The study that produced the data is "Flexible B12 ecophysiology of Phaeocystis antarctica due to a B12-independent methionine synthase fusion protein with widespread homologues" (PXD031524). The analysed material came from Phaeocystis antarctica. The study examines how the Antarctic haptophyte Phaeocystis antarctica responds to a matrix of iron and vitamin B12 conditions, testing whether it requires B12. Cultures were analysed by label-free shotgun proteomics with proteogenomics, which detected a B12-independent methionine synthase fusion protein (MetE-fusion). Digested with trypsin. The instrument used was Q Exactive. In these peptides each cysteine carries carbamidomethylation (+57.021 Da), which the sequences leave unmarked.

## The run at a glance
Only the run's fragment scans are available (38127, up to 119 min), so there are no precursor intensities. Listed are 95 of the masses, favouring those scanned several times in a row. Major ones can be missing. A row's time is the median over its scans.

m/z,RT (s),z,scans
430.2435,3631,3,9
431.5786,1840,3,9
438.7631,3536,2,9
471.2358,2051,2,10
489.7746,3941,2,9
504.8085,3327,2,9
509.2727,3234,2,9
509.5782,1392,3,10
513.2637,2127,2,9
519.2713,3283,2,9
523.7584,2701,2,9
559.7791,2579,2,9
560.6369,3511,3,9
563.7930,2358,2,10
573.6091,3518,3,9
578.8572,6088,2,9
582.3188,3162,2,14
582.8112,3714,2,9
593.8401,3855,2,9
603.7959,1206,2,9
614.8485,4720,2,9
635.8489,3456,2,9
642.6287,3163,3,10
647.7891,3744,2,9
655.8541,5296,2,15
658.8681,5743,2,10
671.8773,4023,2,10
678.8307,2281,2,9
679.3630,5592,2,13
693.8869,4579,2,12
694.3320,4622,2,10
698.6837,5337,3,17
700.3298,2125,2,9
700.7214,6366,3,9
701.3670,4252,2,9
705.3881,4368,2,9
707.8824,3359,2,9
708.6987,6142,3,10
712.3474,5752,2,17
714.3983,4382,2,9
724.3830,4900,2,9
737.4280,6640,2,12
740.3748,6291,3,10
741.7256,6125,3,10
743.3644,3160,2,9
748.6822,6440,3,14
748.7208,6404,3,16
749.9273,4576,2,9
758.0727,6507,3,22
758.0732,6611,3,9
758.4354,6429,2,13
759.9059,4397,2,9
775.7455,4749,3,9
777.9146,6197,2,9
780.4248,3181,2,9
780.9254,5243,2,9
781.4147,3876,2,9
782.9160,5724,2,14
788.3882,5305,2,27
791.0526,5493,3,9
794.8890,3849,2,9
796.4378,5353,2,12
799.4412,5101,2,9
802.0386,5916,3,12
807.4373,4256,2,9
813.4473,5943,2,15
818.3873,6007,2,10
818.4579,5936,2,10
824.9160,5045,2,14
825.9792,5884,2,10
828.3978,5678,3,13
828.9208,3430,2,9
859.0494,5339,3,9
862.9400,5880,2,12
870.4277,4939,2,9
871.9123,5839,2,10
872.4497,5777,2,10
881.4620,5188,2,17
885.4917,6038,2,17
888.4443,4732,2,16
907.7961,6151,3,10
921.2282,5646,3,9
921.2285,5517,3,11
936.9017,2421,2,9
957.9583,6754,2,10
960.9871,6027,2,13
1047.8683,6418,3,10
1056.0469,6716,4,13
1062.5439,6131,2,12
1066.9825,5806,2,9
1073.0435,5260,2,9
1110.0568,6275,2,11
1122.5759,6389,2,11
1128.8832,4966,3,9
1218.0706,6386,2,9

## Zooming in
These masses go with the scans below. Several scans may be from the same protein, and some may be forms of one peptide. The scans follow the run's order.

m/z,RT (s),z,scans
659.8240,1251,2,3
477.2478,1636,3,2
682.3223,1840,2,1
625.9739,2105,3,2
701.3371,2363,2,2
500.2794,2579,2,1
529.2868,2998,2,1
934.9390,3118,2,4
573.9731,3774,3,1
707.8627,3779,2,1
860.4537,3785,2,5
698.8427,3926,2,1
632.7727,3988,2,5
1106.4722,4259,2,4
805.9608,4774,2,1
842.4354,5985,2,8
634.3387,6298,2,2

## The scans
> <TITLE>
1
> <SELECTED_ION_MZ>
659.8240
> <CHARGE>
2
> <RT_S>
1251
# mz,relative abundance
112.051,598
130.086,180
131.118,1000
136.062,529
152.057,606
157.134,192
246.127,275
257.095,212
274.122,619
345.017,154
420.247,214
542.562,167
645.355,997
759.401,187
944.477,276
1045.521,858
Assigned peaks:
420.25: y4
645.36: y6 +PQ
759.40: y7 +N
944.48: y9 +GQ
1045.52: y10 +T
274.12: b2 +LC
130.09: y1-NH3
246.13: a2
Proposed sequence: LCTGQNPQSSVK (prob. 0.90)

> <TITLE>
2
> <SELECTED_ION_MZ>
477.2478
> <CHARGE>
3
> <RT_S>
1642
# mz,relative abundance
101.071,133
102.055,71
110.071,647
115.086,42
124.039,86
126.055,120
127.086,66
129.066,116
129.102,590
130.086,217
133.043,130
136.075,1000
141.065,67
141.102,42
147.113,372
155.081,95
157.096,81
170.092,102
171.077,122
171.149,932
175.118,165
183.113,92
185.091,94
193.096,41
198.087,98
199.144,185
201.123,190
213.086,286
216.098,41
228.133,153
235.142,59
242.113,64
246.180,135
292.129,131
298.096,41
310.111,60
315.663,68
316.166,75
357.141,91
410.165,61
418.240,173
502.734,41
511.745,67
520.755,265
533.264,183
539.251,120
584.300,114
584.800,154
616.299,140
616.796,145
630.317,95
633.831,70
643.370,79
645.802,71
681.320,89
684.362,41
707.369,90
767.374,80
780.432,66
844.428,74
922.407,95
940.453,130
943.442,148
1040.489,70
Assigned peaks:
147.11: y1 +K
246.18: y2 +V
707.37: y7
844.43: y8 +H
502.73: y9^2+ +C
616.30: y12^2+ +GAV
199.14: b2 +VV
129.10: y1-H2O
130.09: y1-NH3
780.43: y8-CH4SO
584.30: y12-CH4SO^2+
171.15: a2
228.13: VGA internal
110.07: H immonium
133.04: C(cam) immonium
584.80: y12-CH4SO^2+ M+1
616.80: y12^2+ M+1
Proposed sequence: VVGAVCHGSM[+15.9949]GLVK (prob. 0.90)

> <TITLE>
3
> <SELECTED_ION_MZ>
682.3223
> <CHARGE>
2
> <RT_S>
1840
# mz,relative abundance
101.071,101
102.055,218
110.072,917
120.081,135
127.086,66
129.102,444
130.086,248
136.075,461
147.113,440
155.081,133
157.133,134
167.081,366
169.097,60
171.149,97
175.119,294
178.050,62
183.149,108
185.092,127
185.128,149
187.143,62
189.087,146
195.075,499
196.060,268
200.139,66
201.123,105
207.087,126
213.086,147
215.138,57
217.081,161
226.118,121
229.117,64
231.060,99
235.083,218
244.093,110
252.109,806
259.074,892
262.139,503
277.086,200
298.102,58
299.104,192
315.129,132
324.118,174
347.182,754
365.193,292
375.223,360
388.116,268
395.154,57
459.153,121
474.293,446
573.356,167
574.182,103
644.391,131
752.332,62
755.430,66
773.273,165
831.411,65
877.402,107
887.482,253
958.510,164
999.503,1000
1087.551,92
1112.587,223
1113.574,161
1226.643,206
Assigned peaks:
147.11: y1 +K
262.14: y2 +D
375.22: y3 +L
474.29: y4 +V
573.36: y5 +V
644.39: y6 +A
887.48: y8 +DQ
958.51: y9 +A
1087.55: y10 +E
277.09: b2 +EM[+15.9949]
129.10: y1-H2O
130.09: y1-NH3
755.43: y7-NH3
213.09: b2-CH4SO
259.07: b2-H2O
388.12: b3-H2O
459.15: b4-H2O
574.18: b5-H2O
773.27: b7-H2O
102.06: a1
315.13: ADQ internal
101.07: Q immonium
Proposed sequence: EM[+15.9949]EADQAVVLDK (prob. 0.99)

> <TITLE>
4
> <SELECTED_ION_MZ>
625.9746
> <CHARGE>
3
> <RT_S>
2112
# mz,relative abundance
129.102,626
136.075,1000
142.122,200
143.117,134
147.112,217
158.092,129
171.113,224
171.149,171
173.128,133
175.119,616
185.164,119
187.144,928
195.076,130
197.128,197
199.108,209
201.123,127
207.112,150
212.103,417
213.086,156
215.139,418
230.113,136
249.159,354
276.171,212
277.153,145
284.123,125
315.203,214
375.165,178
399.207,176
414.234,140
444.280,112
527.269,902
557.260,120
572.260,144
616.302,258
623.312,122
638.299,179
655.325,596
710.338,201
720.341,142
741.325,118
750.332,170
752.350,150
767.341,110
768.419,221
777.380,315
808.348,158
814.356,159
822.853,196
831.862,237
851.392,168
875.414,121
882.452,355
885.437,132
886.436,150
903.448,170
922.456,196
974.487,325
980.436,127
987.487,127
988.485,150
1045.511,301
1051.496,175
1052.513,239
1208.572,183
Assigned peaks:
175.12: y1 +R
399.21: y3 +SH
527.27: y5 +GA
655.33: y6 +Q
768.42: y7 +L
882.45: y8 +N
1045.51: y9 +Y
1208.57: y10 +Y
710.34: y12^2+ +PN
215.14: b2 +LT
851.39: b15^2+
158.09: y1-NH3
638.30: y6-NH3
197.13: b2-H2O
187.14: a2
315.20: a3
212.10: NP internal
230.11: TQ internal
375.17: PNY internal
136.08: Y immonium
Proposed sequence: LTQNPNYYNLQGASHR (prob. 0.99)

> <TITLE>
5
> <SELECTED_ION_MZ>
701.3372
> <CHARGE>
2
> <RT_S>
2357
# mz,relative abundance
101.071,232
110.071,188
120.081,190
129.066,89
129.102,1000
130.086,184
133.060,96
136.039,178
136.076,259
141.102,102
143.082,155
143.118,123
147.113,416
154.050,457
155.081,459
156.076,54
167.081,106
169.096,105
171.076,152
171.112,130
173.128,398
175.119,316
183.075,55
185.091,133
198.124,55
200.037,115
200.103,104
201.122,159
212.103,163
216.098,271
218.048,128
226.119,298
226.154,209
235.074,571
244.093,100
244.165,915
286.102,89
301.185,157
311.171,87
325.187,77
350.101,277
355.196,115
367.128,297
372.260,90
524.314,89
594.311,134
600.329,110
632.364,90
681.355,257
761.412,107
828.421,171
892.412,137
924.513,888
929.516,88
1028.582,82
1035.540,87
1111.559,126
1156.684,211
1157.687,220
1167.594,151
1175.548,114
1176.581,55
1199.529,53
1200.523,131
Assigned peaks:
147.11: y1 +K
244.17: y2 +P
600.33: y6
924.51: y10
1167.59: y12 +DQ
235.07: b2 +SM[+15.9949]
350.10: b3 +D
129.10: y1-H2O
130.09: y1-NH3
226.15: y2-H2O
355.20: y3-H2O
1035.54: y11-NH3
171.08: b2-CH4SO
286.10: b3-CH4SO
212.10: PGG internal
325.19: PGGL internal
101.07: Q immonium
Proposed sequence: SM[+15.9949]DQPGGLGGLEPK (prob. 0.90)

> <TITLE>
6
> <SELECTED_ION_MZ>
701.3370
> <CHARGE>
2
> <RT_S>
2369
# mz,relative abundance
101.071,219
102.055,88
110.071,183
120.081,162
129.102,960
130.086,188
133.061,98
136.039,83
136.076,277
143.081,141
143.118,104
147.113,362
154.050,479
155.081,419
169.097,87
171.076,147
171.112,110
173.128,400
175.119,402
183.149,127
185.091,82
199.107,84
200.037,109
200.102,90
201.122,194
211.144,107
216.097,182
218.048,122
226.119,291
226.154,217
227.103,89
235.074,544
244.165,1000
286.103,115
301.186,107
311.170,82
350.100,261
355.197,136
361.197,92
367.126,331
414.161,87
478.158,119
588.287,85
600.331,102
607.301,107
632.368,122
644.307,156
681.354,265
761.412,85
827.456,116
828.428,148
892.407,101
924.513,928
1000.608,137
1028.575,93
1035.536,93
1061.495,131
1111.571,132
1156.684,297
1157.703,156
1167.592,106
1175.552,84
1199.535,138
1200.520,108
The same precursor as scan 5 and at about the same time. Recurring here: that scan's b2, b3, y1, y2, y6, y10 and y12.
Assigned peaks:
147.11: y1 +K
244.17: y2 +P
600.33: y6
827.46: y9 +GGL
924.51: y10 +P
1167.59: y12 +DQ
235.07: b2 +SM[+15.9949]
350.10: b3 +D
478.16: b4 +Q
129.10: y1-H2O
130.09: y1-NH3
226.15: y2-H2O
355.20: y3-H2O
1035.54: y11-NH3
171.08: b2-CH4SO
286.10: b3-CH4SO
414.16: b4-CH4SO
101.07: Q immonium
102.06: E immonium
Proposed sequence: SM[+15.9949]DQPGGLGGLEPK (prob. 0.99)

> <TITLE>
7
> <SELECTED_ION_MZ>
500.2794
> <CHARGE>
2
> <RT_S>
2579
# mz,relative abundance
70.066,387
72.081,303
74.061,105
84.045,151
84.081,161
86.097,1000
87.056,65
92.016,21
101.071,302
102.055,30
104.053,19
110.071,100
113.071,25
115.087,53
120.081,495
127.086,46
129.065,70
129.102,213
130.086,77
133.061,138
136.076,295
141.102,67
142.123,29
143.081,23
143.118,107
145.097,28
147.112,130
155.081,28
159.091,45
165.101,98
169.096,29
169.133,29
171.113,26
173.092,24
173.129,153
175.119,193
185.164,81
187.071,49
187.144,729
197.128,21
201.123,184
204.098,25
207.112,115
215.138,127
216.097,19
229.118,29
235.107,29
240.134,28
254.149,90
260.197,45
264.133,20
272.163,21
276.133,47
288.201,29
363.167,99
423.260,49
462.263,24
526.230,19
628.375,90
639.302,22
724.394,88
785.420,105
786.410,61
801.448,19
Assigned peaks:
147.11: y1 +K
260.20: y2 +L
423.26: y3 +Y
785.42: y6 +AYQ
215.14: b2 +TI
129.10: y1-H2O
130.09: y1-NH3
197.13: b2-H2O
74.06: a1
187.14: a2
363.17: AYQ internal
526.23: AYQY internal
84.05: Q-NH3 immonium
84.08: K-NH3 immonium
86.10: L/I immonium
101.07: Q immonium
136.08: Y immonium
Proposed sequence: TIAYQYLK (prob. 0.95)

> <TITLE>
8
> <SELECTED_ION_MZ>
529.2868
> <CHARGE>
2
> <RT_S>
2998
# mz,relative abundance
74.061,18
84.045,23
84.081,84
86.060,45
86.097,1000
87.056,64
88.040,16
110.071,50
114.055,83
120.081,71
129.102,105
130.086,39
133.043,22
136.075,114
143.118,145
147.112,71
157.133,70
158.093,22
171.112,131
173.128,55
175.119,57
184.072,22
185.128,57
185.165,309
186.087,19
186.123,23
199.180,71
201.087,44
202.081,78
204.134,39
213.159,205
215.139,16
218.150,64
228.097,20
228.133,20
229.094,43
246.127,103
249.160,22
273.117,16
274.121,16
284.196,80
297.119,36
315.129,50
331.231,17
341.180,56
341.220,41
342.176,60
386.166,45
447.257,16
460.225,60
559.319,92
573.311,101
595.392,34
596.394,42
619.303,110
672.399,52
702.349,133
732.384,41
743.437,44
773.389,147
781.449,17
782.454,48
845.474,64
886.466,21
Assigned peaks:
147.11: y1 +K
218.15: y2 +A
331.23: y3 +L
559.32: y5 +NN
672.40: y6 +L
743.44: y7 +A
114.06: b1 +[+42.0106]-A
201.09: b2 +S
315.13: b3 +N
386.17: b4 +A
129.10: y1-H2O
130.09: y1-NH3
297.12: b3-H2O
86.06: a1
273.12: SNA internal
342.18: LNN internal
84.08: K-NH3 immonium
86.10: L/I immonium
87.06: N immonium
Proposed sequence: [+42.0106]-ASNALNNLAK (prob. 0.99)
Likely also present: VIILGDSGVGK, 2+, precursor 529.32. Ions: y2 204.13, b2 213.16, y5 447.26, y7 619.30, y8 732.38, y9 845.47

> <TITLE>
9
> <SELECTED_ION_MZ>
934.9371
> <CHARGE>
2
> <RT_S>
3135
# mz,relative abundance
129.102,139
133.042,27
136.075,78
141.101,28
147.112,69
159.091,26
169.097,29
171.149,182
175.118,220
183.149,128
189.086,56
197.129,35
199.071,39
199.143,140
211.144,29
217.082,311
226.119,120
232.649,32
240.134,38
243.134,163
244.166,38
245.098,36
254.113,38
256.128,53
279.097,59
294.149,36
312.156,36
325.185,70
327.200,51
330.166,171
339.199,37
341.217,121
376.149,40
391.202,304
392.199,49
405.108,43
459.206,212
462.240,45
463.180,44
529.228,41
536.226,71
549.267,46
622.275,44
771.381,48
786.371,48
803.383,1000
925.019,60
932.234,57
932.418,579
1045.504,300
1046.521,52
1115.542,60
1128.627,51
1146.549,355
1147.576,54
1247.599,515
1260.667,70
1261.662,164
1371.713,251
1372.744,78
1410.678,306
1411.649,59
Assigned peaks:
175.12: y1 +R
536.23: y4 +NSC
803.38: y7 +PAV
932.42: y8 +E
1045.50: y9 +I
1146.55: y10 +T
1247.60: y11 +T
1410.68: y12 +Y
217.08: b2 +SE
330.17: b3 +I
459.21: b4 +E
622.28: b5 +Y
199.07: b2-H2O
312.16: b3-H2O
189.09: a2
141.10: PA-CO internal
169.10: PA internal
243.13: EI internal
133.04: C(cam) immonium
136.08: Y immonium
Proposed sequence: SEIEYTTIEPAVNSCR (prob. 0.99)

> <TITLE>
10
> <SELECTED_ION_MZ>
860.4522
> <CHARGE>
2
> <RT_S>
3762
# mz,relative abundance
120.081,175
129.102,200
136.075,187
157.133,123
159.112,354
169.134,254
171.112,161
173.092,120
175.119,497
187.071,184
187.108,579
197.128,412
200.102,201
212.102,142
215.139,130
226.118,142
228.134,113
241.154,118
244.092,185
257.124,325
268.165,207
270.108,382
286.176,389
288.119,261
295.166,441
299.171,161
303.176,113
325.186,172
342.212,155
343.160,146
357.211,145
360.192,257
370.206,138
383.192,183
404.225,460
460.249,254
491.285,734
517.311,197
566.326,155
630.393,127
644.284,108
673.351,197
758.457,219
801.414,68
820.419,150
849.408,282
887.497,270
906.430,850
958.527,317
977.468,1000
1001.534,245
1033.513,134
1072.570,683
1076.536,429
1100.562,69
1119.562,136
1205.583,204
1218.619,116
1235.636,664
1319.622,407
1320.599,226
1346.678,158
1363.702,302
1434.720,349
Assigned peaks:
175.12: y1 +R
303.18: y2 +Q
404.23: y3 +T
517.31: y4 +I
630.39: y5 +L
758.46: y6 +Q
887.50: y7 +E
958.53: y8 +A
1072.57: y9 +N
1235.64: y10 +Y
1363.70: y11 +Q
1434.72: y12 +A
187.11: b2 +SV
286.18: b3 +V
357.21: b4 +A
1218.62: y10-NH3
1346.68: y11-NH3
673.35: y11-H2O^2+
268.17: b3-H2O
159.11: a2
299.17: VAQ internal
136.08: Y immonium
Proposed sequence: SVVAQYNAEQLITQR (prob. 0.99)

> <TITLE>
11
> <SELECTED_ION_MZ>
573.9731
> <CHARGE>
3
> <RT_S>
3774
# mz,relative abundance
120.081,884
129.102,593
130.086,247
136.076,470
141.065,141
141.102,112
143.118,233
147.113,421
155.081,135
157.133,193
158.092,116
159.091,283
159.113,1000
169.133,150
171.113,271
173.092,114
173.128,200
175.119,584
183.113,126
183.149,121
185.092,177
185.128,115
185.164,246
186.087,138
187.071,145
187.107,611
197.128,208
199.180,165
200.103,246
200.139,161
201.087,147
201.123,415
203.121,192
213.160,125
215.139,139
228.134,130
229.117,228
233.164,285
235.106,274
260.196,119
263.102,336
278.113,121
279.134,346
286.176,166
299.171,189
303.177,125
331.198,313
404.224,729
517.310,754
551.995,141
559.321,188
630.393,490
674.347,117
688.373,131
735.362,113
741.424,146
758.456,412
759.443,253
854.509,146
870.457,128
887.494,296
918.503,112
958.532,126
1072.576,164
Same neutral mass as scan 10, at another charge and at about the same time. Recurring here: scan 10's y2, y3, y4, y5, y6, y7, y8 and y9.
Assigned peaks:
175.12: y1 +R
303.18: y2 +Q
404.22: y3 +T
517.31: y4 +I
630.39: y5 +L
758.46: y6 +Q
887.49: y7 +E
958.53: y8 +A
1072.58: y9 +N
187.11: b2 +SV
286.18: b3 +V
158.09: y1-NH3
741.42: y6-NH3
159.11: a2
299.17: VAQ internal
136.08: Y immonium
Proposed sequence: SVVAQYNAEQLITQR (prob. 0.99)

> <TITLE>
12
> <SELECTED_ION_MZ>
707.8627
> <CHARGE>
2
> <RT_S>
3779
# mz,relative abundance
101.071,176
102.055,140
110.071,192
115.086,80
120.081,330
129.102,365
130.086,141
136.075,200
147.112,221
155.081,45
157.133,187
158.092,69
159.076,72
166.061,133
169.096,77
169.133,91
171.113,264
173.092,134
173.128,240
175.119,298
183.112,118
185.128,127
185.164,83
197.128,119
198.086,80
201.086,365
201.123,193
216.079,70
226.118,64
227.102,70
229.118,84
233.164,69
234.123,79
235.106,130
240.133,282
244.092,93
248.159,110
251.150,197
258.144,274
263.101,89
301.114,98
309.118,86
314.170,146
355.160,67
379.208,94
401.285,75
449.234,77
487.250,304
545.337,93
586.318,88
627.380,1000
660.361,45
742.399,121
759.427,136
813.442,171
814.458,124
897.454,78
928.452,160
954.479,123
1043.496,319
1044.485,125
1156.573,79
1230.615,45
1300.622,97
Assigned peaks:
175.12: y1 +R
401.29: y3 +LL
627.38: y5 +PE
742.40: y6 +D
813.44: y7 +A
1043.50: y9 +DD
1156.57: y10 +L
1300.62: y12 +GS
171.11: b2 +IG
258.14: b3 +S
158.09: y1-NH3
240.13: b3-H2O
102.06: E immonium
Proposed sequence: IGSLDDADPELLR with an M+1 precursor (prob. 0.99)

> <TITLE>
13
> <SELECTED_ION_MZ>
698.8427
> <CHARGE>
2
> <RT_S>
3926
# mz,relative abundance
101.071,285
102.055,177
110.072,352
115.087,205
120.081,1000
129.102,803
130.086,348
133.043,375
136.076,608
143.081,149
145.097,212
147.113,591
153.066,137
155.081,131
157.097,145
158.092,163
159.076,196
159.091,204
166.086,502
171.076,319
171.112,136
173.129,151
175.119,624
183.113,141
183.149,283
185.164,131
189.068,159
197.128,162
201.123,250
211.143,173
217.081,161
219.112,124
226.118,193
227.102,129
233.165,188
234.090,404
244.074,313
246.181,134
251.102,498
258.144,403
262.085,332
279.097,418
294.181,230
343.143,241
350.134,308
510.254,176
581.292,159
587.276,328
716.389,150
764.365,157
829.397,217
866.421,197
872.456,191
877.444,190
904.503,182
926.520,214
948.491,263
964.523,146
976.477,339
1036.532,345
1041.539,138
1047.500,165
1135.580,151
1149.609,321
Assigned peaks:
147.11: y1 +K
294.18: y2 +F
510.25: y4 +SE
581.29: y5 +A
866.42: y8 +DVA
1036.53: y10 +GL
1135.58: y11 +V
262.09: b2 +CT
129.10: y1-H2O
130.09: y1-NH3
244.07: b2-H2O
343.14: b3-H2O
133.04: a1
234.09: a2
258.14: TVG internal
102.06: E immonium
120.08: F immonium
Proposed sequence: CTVGLDVAASEFK (prob. 0.99)

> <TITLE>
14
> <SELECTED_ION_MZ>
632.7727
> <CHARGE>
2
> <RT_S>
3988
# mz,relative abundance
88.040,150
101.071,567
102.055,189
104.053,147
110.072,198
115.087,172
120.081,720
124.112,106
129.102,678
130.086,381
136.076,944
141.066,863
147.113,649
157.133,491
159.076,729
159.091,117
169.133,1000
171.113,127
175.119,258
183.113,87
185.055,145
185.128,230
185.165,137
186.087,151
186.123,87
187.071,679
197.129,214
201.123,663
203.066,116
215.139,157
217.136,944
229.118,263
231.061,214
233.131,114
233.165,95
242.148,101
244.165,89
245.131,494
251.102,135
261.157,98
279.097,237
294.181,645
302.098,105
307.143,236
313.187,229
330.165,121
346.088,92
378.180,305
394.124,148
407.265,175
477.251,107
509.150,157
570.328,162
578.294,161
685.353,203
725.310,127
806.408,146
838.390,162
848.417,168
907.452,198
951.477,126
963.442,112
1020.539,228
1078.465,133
Assigned peaks:
147.11: y1 +K
294.18: y2 +F
407.27: y3 +L
570.33: y4 +Y
685.35: y5 +D
848.42: y6 +Y
963.44: y7 +D
1078.47: y8 +D
187.07: b2 +AD
302.10: b3 +D
129.10: y1-H2O
130.09: y1-NH3
159.08: a2
346.09: DDD internal
394.12: DDY internal
509.15: DDDY internal
88.04: D immonium
120.08: F immonium
136.08: Y immonium
Proposed sequence: ADDDYDYLFK (prob. 0.99)

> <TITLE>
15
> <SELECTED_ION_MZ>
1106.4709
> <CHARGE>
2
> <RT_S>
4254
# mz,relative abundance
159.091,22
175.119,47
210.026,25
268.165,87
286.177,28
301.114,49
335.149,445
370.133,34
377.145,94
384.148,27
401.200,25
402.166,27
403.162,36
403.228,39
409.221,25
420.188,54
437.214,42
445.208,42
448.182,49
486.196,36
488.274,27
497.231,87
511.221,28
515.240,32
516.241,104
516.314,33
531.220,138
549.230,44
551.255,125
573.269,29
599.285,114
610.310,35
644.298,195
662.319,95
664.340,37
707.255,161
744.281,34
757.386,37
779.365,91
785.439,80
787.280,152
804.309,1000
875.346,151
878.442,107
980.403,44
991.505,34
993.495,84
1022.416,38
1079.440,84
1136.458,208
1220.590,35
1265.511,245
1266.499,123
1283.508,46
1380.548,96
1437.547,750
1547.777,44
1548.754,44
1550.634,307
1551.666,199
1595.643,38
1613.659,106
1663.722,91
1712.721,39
Assigned peaks:
175.12: y1 +R
335.15: y2 +C
707.26: y5 +PCD
804.31: y6 +P
875.35: y7 +A
1022.42: y8 +F
1079.44: y9 +G
1136.46: y10 +G
1265.51: y11 +E
1437.55: y13 +GD
1550.63: y14 +I
1663.72: y15 +L
377.15: b4
448.18: b5 +A
549.23: b6 +T
662.32: b7 +L
787.28: y6-NH3
531.22: b6-H2O
644.30: b7-H2O
757.39: b8-H2O
420.19: a5
268.17: ATL-H2O internal
286.18: ATL internal
301.11: GGDA internal
401.20: DATL internal
Proposed sequence: FGGDATLIGDEGGFAPPCDCR (prob. 0.99)
Likely also present: LGEHNIDVLEGNEQFINAAK, 2+, precursor 1106.06. Ions: y4 403.23, b4 437.21, y5 516.31, b5 551.26, b6 664.34, b7 779.37, b8 878.44, y11 1220.59, y14 1547.78

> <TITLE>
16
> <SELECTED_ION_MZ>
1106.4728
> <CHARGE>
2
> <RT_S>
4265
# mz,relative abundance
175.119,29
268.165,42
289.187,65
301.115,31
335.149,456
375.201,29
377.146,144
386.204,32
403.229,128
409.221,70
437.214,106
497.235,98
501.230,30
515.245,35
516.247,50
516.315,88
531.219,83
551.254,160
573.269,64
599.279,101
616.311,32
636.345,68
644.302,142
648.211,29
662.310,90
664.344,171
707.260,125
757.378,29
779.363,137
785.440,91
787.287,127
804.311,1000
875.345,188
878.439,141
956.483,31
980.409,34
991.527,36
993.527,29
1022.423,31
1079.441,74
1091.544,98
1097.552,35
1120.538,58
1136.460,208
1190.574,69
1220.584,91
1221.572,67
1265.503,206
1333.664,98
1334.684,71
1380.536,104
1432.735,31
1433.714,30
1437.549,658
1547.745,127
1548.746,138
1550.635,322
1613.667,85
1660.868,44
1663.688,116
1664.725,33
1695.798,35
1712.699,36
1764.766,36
Same precursor as scan 15 and at about the same time. Recurring here: scan 15's y6, y7, y8, y9, y10, y11, y13 and y14.
Assigned peaks:
175.12: y1 +R
335.15: y2 +C
707.26: y5 +PCD
804.31: y6 +P
875.35: y7 +A
1022.42: y8 +F
1079.44: y9 +G
1136.46: y10 +G
1265.50: y11 +E
1380.54: y12 +D
1437.55: y13 +G
1550.64: y14 +I
1764.77: y16 +TL
377.15: b4
662.31: b7 +ATL
787.29: y6-NH3
531.22: b6-H2O
644.30: b7-H2O
301.12: GGDA internal
Proposed sequence: FGGDATLIGDEGGFAPPCDCR (prob. 0.99)
Likely also present: LGEHNIDVLEGNEQFINAAK, 2+, precursor 1106.06. Ions: y3 289.19, y4 403.23, b4 437.21, y5 516.32, b5 551.25, b6 664.34, b7 779.36, b8 878.44, y10 1091.54, y11 1220.58, y13 1432.74, b15 1695.80

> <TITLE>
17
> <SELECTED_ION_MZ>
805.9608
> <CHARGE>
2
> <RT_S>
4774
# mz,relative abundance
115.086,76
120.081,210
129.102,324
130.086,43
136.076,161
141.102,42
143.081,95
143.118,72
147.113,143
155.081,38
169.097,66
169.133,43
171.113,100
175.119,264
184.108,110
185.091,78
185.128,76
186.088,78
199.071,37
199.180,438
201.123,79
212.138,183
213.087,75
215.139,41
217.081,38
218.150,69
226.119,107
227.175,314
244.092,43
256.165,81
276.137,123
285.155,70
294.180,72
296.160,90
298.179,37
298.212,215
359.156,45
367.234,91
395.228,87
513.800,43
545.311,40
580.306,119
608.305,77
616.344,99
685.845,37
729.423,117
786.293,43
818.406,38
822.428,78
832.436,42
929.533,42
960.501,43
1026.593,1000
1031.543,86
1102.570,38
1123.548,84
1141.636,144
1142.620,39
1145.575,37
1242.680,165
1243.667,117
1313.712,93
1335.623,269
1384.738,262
Assigned peaks:
175.12: y1 +R
545.31: y4 +QIE
616.34: y5 +A
729.42: y6 +L
929.53: y8 +SL
1026.59: y9 +P
513.80: y9^2+
1141.64: y10 +D
1242.68: y11 +T
1313.71: y12 +A
1384.74: y13 +A
227.18: b2 +II
298.21: b3 +A
199.18: a2
115.09: AA-CO internal
143.08: AA internal
185.09: PS internal
185.13: IA internal
199.07: TD-H2O internal
201.12: SL internal
213.09: DP internal
217.08: TD internal
256.17: IAA internal
359.16: AATD internal
Proposed sequence: IIAATDPSLLAQIER (prob. 0.99)

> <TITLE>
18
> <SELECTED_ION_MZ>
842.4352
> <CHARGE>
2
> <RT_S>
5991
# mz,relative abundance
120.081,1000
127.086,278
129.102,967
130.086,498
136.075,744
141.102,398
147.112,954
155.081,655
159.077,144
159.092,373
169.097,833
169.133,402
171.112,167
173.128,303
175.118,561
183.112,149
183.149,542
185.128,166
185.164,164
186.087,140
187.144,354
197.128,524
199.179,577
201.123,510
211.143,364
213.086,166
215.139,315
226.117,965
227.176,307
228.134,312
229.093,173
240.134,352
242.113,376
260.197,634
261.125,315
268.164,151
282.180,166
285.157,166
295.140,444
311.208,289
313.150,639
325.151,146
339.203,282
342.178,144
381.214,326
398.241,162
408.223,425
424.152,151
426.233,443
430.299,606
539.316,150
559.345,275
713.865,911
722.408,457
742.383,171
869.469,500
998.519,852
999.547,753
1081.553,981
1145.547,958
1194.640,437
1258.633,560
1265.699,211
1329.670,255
Assigned peaks:
147.11: y1 +K
260.20: y2 +I
430.30: y4 +GL
559.35: y5 +E
722.41: y6 +Y
869.47: y7 +F
998.52: y8 +E
1145.55: y9 +M[+15.9949]
1258.63: y10 +L
1329.67: y11 +A
713.87: y12^2+ +P
742.38: y13^2+ +G
201.12: b2 +LS
426.23: b5 +GPA
539.32: b6 +L
129.10: y1-H2O
130.09: y1-NH3
1081.55: y9-CH4SO
1194.64: y10-CH4SO
183.11: b2-H2O
240.13: b3-H2O
408.22: b5-H2O
173.13: a2
398.24: a5
127.09: GP-CO internal
141.10: PA-CO internal
155.08: GP internal
169.10: PA internal
171.11: GL internal
185.13: AL internal
199.18: LI-CO internal
226.12: GPA internal
227.18: LI internal
242.11: SGP internal
261.13: LM[+15.9949] internal
282.18: PAL internal
313.15: SGPA internal
339.20: GPAL internal
424.15: M[+15.9949]EF internal
120.08: F immonium
136.08: Y immonium
Proposed sequence: LSGPALM[+15.9949]EFYEGLIK (prob. 0.99)

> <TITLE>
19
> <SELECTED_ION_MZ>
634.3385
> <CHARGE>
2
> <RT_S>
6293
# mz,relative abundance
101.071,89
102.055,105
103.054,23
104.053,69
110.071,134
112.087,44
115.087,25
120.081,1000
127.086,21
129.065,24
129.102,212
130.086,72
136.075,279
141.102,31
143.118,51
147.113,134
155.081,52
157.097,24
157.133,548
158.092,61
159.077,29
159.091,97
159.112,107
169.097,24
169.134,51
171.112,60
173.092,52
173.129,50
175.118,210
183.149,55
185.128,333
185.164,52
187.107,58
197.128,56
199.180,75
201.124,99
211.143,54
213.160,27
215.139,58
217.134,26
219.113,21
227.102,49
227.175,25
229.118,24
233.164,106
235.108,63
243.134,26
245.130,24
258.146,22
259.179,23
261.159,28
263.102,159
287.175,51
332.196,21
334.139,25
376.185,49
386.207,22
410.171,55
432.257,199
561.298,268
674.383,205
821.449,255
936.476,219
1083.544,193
Assigned peaks:
175.12: y1 +R
432.26: y4 +GSL
561.30: y5 +E
674.38: y6 +L
821.45: y7 +F
936.48: y8 +D
1083.54: y9 +F
185.13: b2 +AL
332.20: b3 +F
158.09: y1-NH3
157.13: a2
173.13: SL-CO internal
201.12: SL internal
215.14: LE-CO internal
233.16: LF-CO internal
235.11: FD-CO internal
243.13: LE internal
258.15: GSL internal
261.16: LF internal
263.10: FD internal
376.19: LFD internal
410.17: FDF internal
102.06: E immonium
112.09: R-NH3 immonium
120.08: F immonium
Proposed sequence: ALFDFLEGSLR (prob. 0.99)

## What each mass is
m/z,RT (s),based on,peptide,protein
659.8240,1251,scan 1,LCTGQNPQSSVK,DJ-1/PfpI domain-containing protein (A0A7S0NBL2)
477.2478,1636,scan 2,VVGAVCHGSM[+15.9949]GLVK,DJ-1/PfpI domain-containing protein (A0A7S0NBL2)
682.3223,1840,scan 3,EM[+15.9949]EADQAVVLDK,Helicase ATP-binding domain-containing protein (A0A7S0F0X3)
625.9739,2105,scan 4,LTQNPNYYNLQGASHR,Helicase ATP-binding domain-containing protein (A0A7S0F0X3)
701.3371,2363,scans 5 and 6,SM[+15.9949]DQPGGLGGLEPK,Coatomer subunit gamma (A0A7S0ENX7)
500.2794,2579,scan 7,TIAYQYLK,Actin-related protein 2/3 complex subunit 4 (A0A7S0E910)
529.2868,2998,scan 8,[+42.0106]-ASNALNNLAK,Prohibitin (A0A7S0HM41)
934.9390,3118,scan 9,SEIEYTTIEPAVNSCR,Actin-related protein 2/3 complex subunit 4 (A0A7S0E910)
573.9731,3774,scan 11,SVVAQYNAEQLITQR,Prohibitin (A0A7S0HM41)
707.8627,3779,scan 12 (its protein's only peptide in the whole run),IGSLDDADPELLR with an M+1 precursor,ycf24 (rests on one peptide)
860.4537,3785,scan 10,SVVAQYNAEQLITQR,Prohibitin (A0A7S0HM41)
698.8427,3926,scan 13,CTVGLDVAASEFK,phosphopyruvate hydratase (A0A7S0F5S4)
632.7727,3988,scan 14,ADDDYDYLFK,Ras-related protein Rab-11A (A0A7S0HF93)
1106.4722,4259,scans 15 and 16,FGGDATLIGDEGGFAPPCDCR,phosphopyruvate hydratase (A0A7S0F5S4)
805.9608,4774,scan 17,IIAATDPSLLAQIER,Coatomer subunit gamma (A0A7S0ENX7)
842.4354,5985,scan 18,LSGPALM[+15.9949]EFYEGLIK,phosphopyruvate hydratase (A0A7S0F5S4)
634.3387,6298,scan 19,ALFDFLEGSLR,Coatomer subunit gamma (A0A7S0ENX7)

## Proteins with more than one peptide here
- Scans 1 and 2: 2 peptides of DJ-1/PfpI domain-containing protein (PANT1444_LOCUS17454, A0A7S0NBL2). These scans cover residues 145-158 and 220-231 of its 241 residues.
- Scans 3 and 4: 2 peptides of Helicase ATP-binding domain-containing protein (PANT1444_LOCUS15778, A0A7S0F0X3). These scans cover residues 397-412 and 540-551 of its 782 residues.
- Scans 5, 6, 17 and 19: 3 peptides of Coatomer subunit gamma (PANT1444_LOCUS10845, A0A7S0ENX7). These scans cover residues 156-170, 280-290 and 567-580 of its 921 residues.
- Scans 7 and 9: 2 peptides of Actin-related protein 2/3 complex subunit 4 (PANT1444_LOCUS5463, A0A7S0E910). These scans cover residues 64-79 and 167-174 of its 177 residues.
- Scans 8, 10 and 11: 2 peptides of Prohibitin (PANT1444_LOCUS11123, A0A7S0HM41). These scans cover residues 2-11 and 129-143 of its 277 residues.
- Scans 13, 15, 16 and 18: 3 peptides of phosphopyruvate hydratase (PANT1444_LOCUS16980, A0A7S0F5S4). These scans cover residues 262-282, 301-313 and 342-356 of its 451 residues.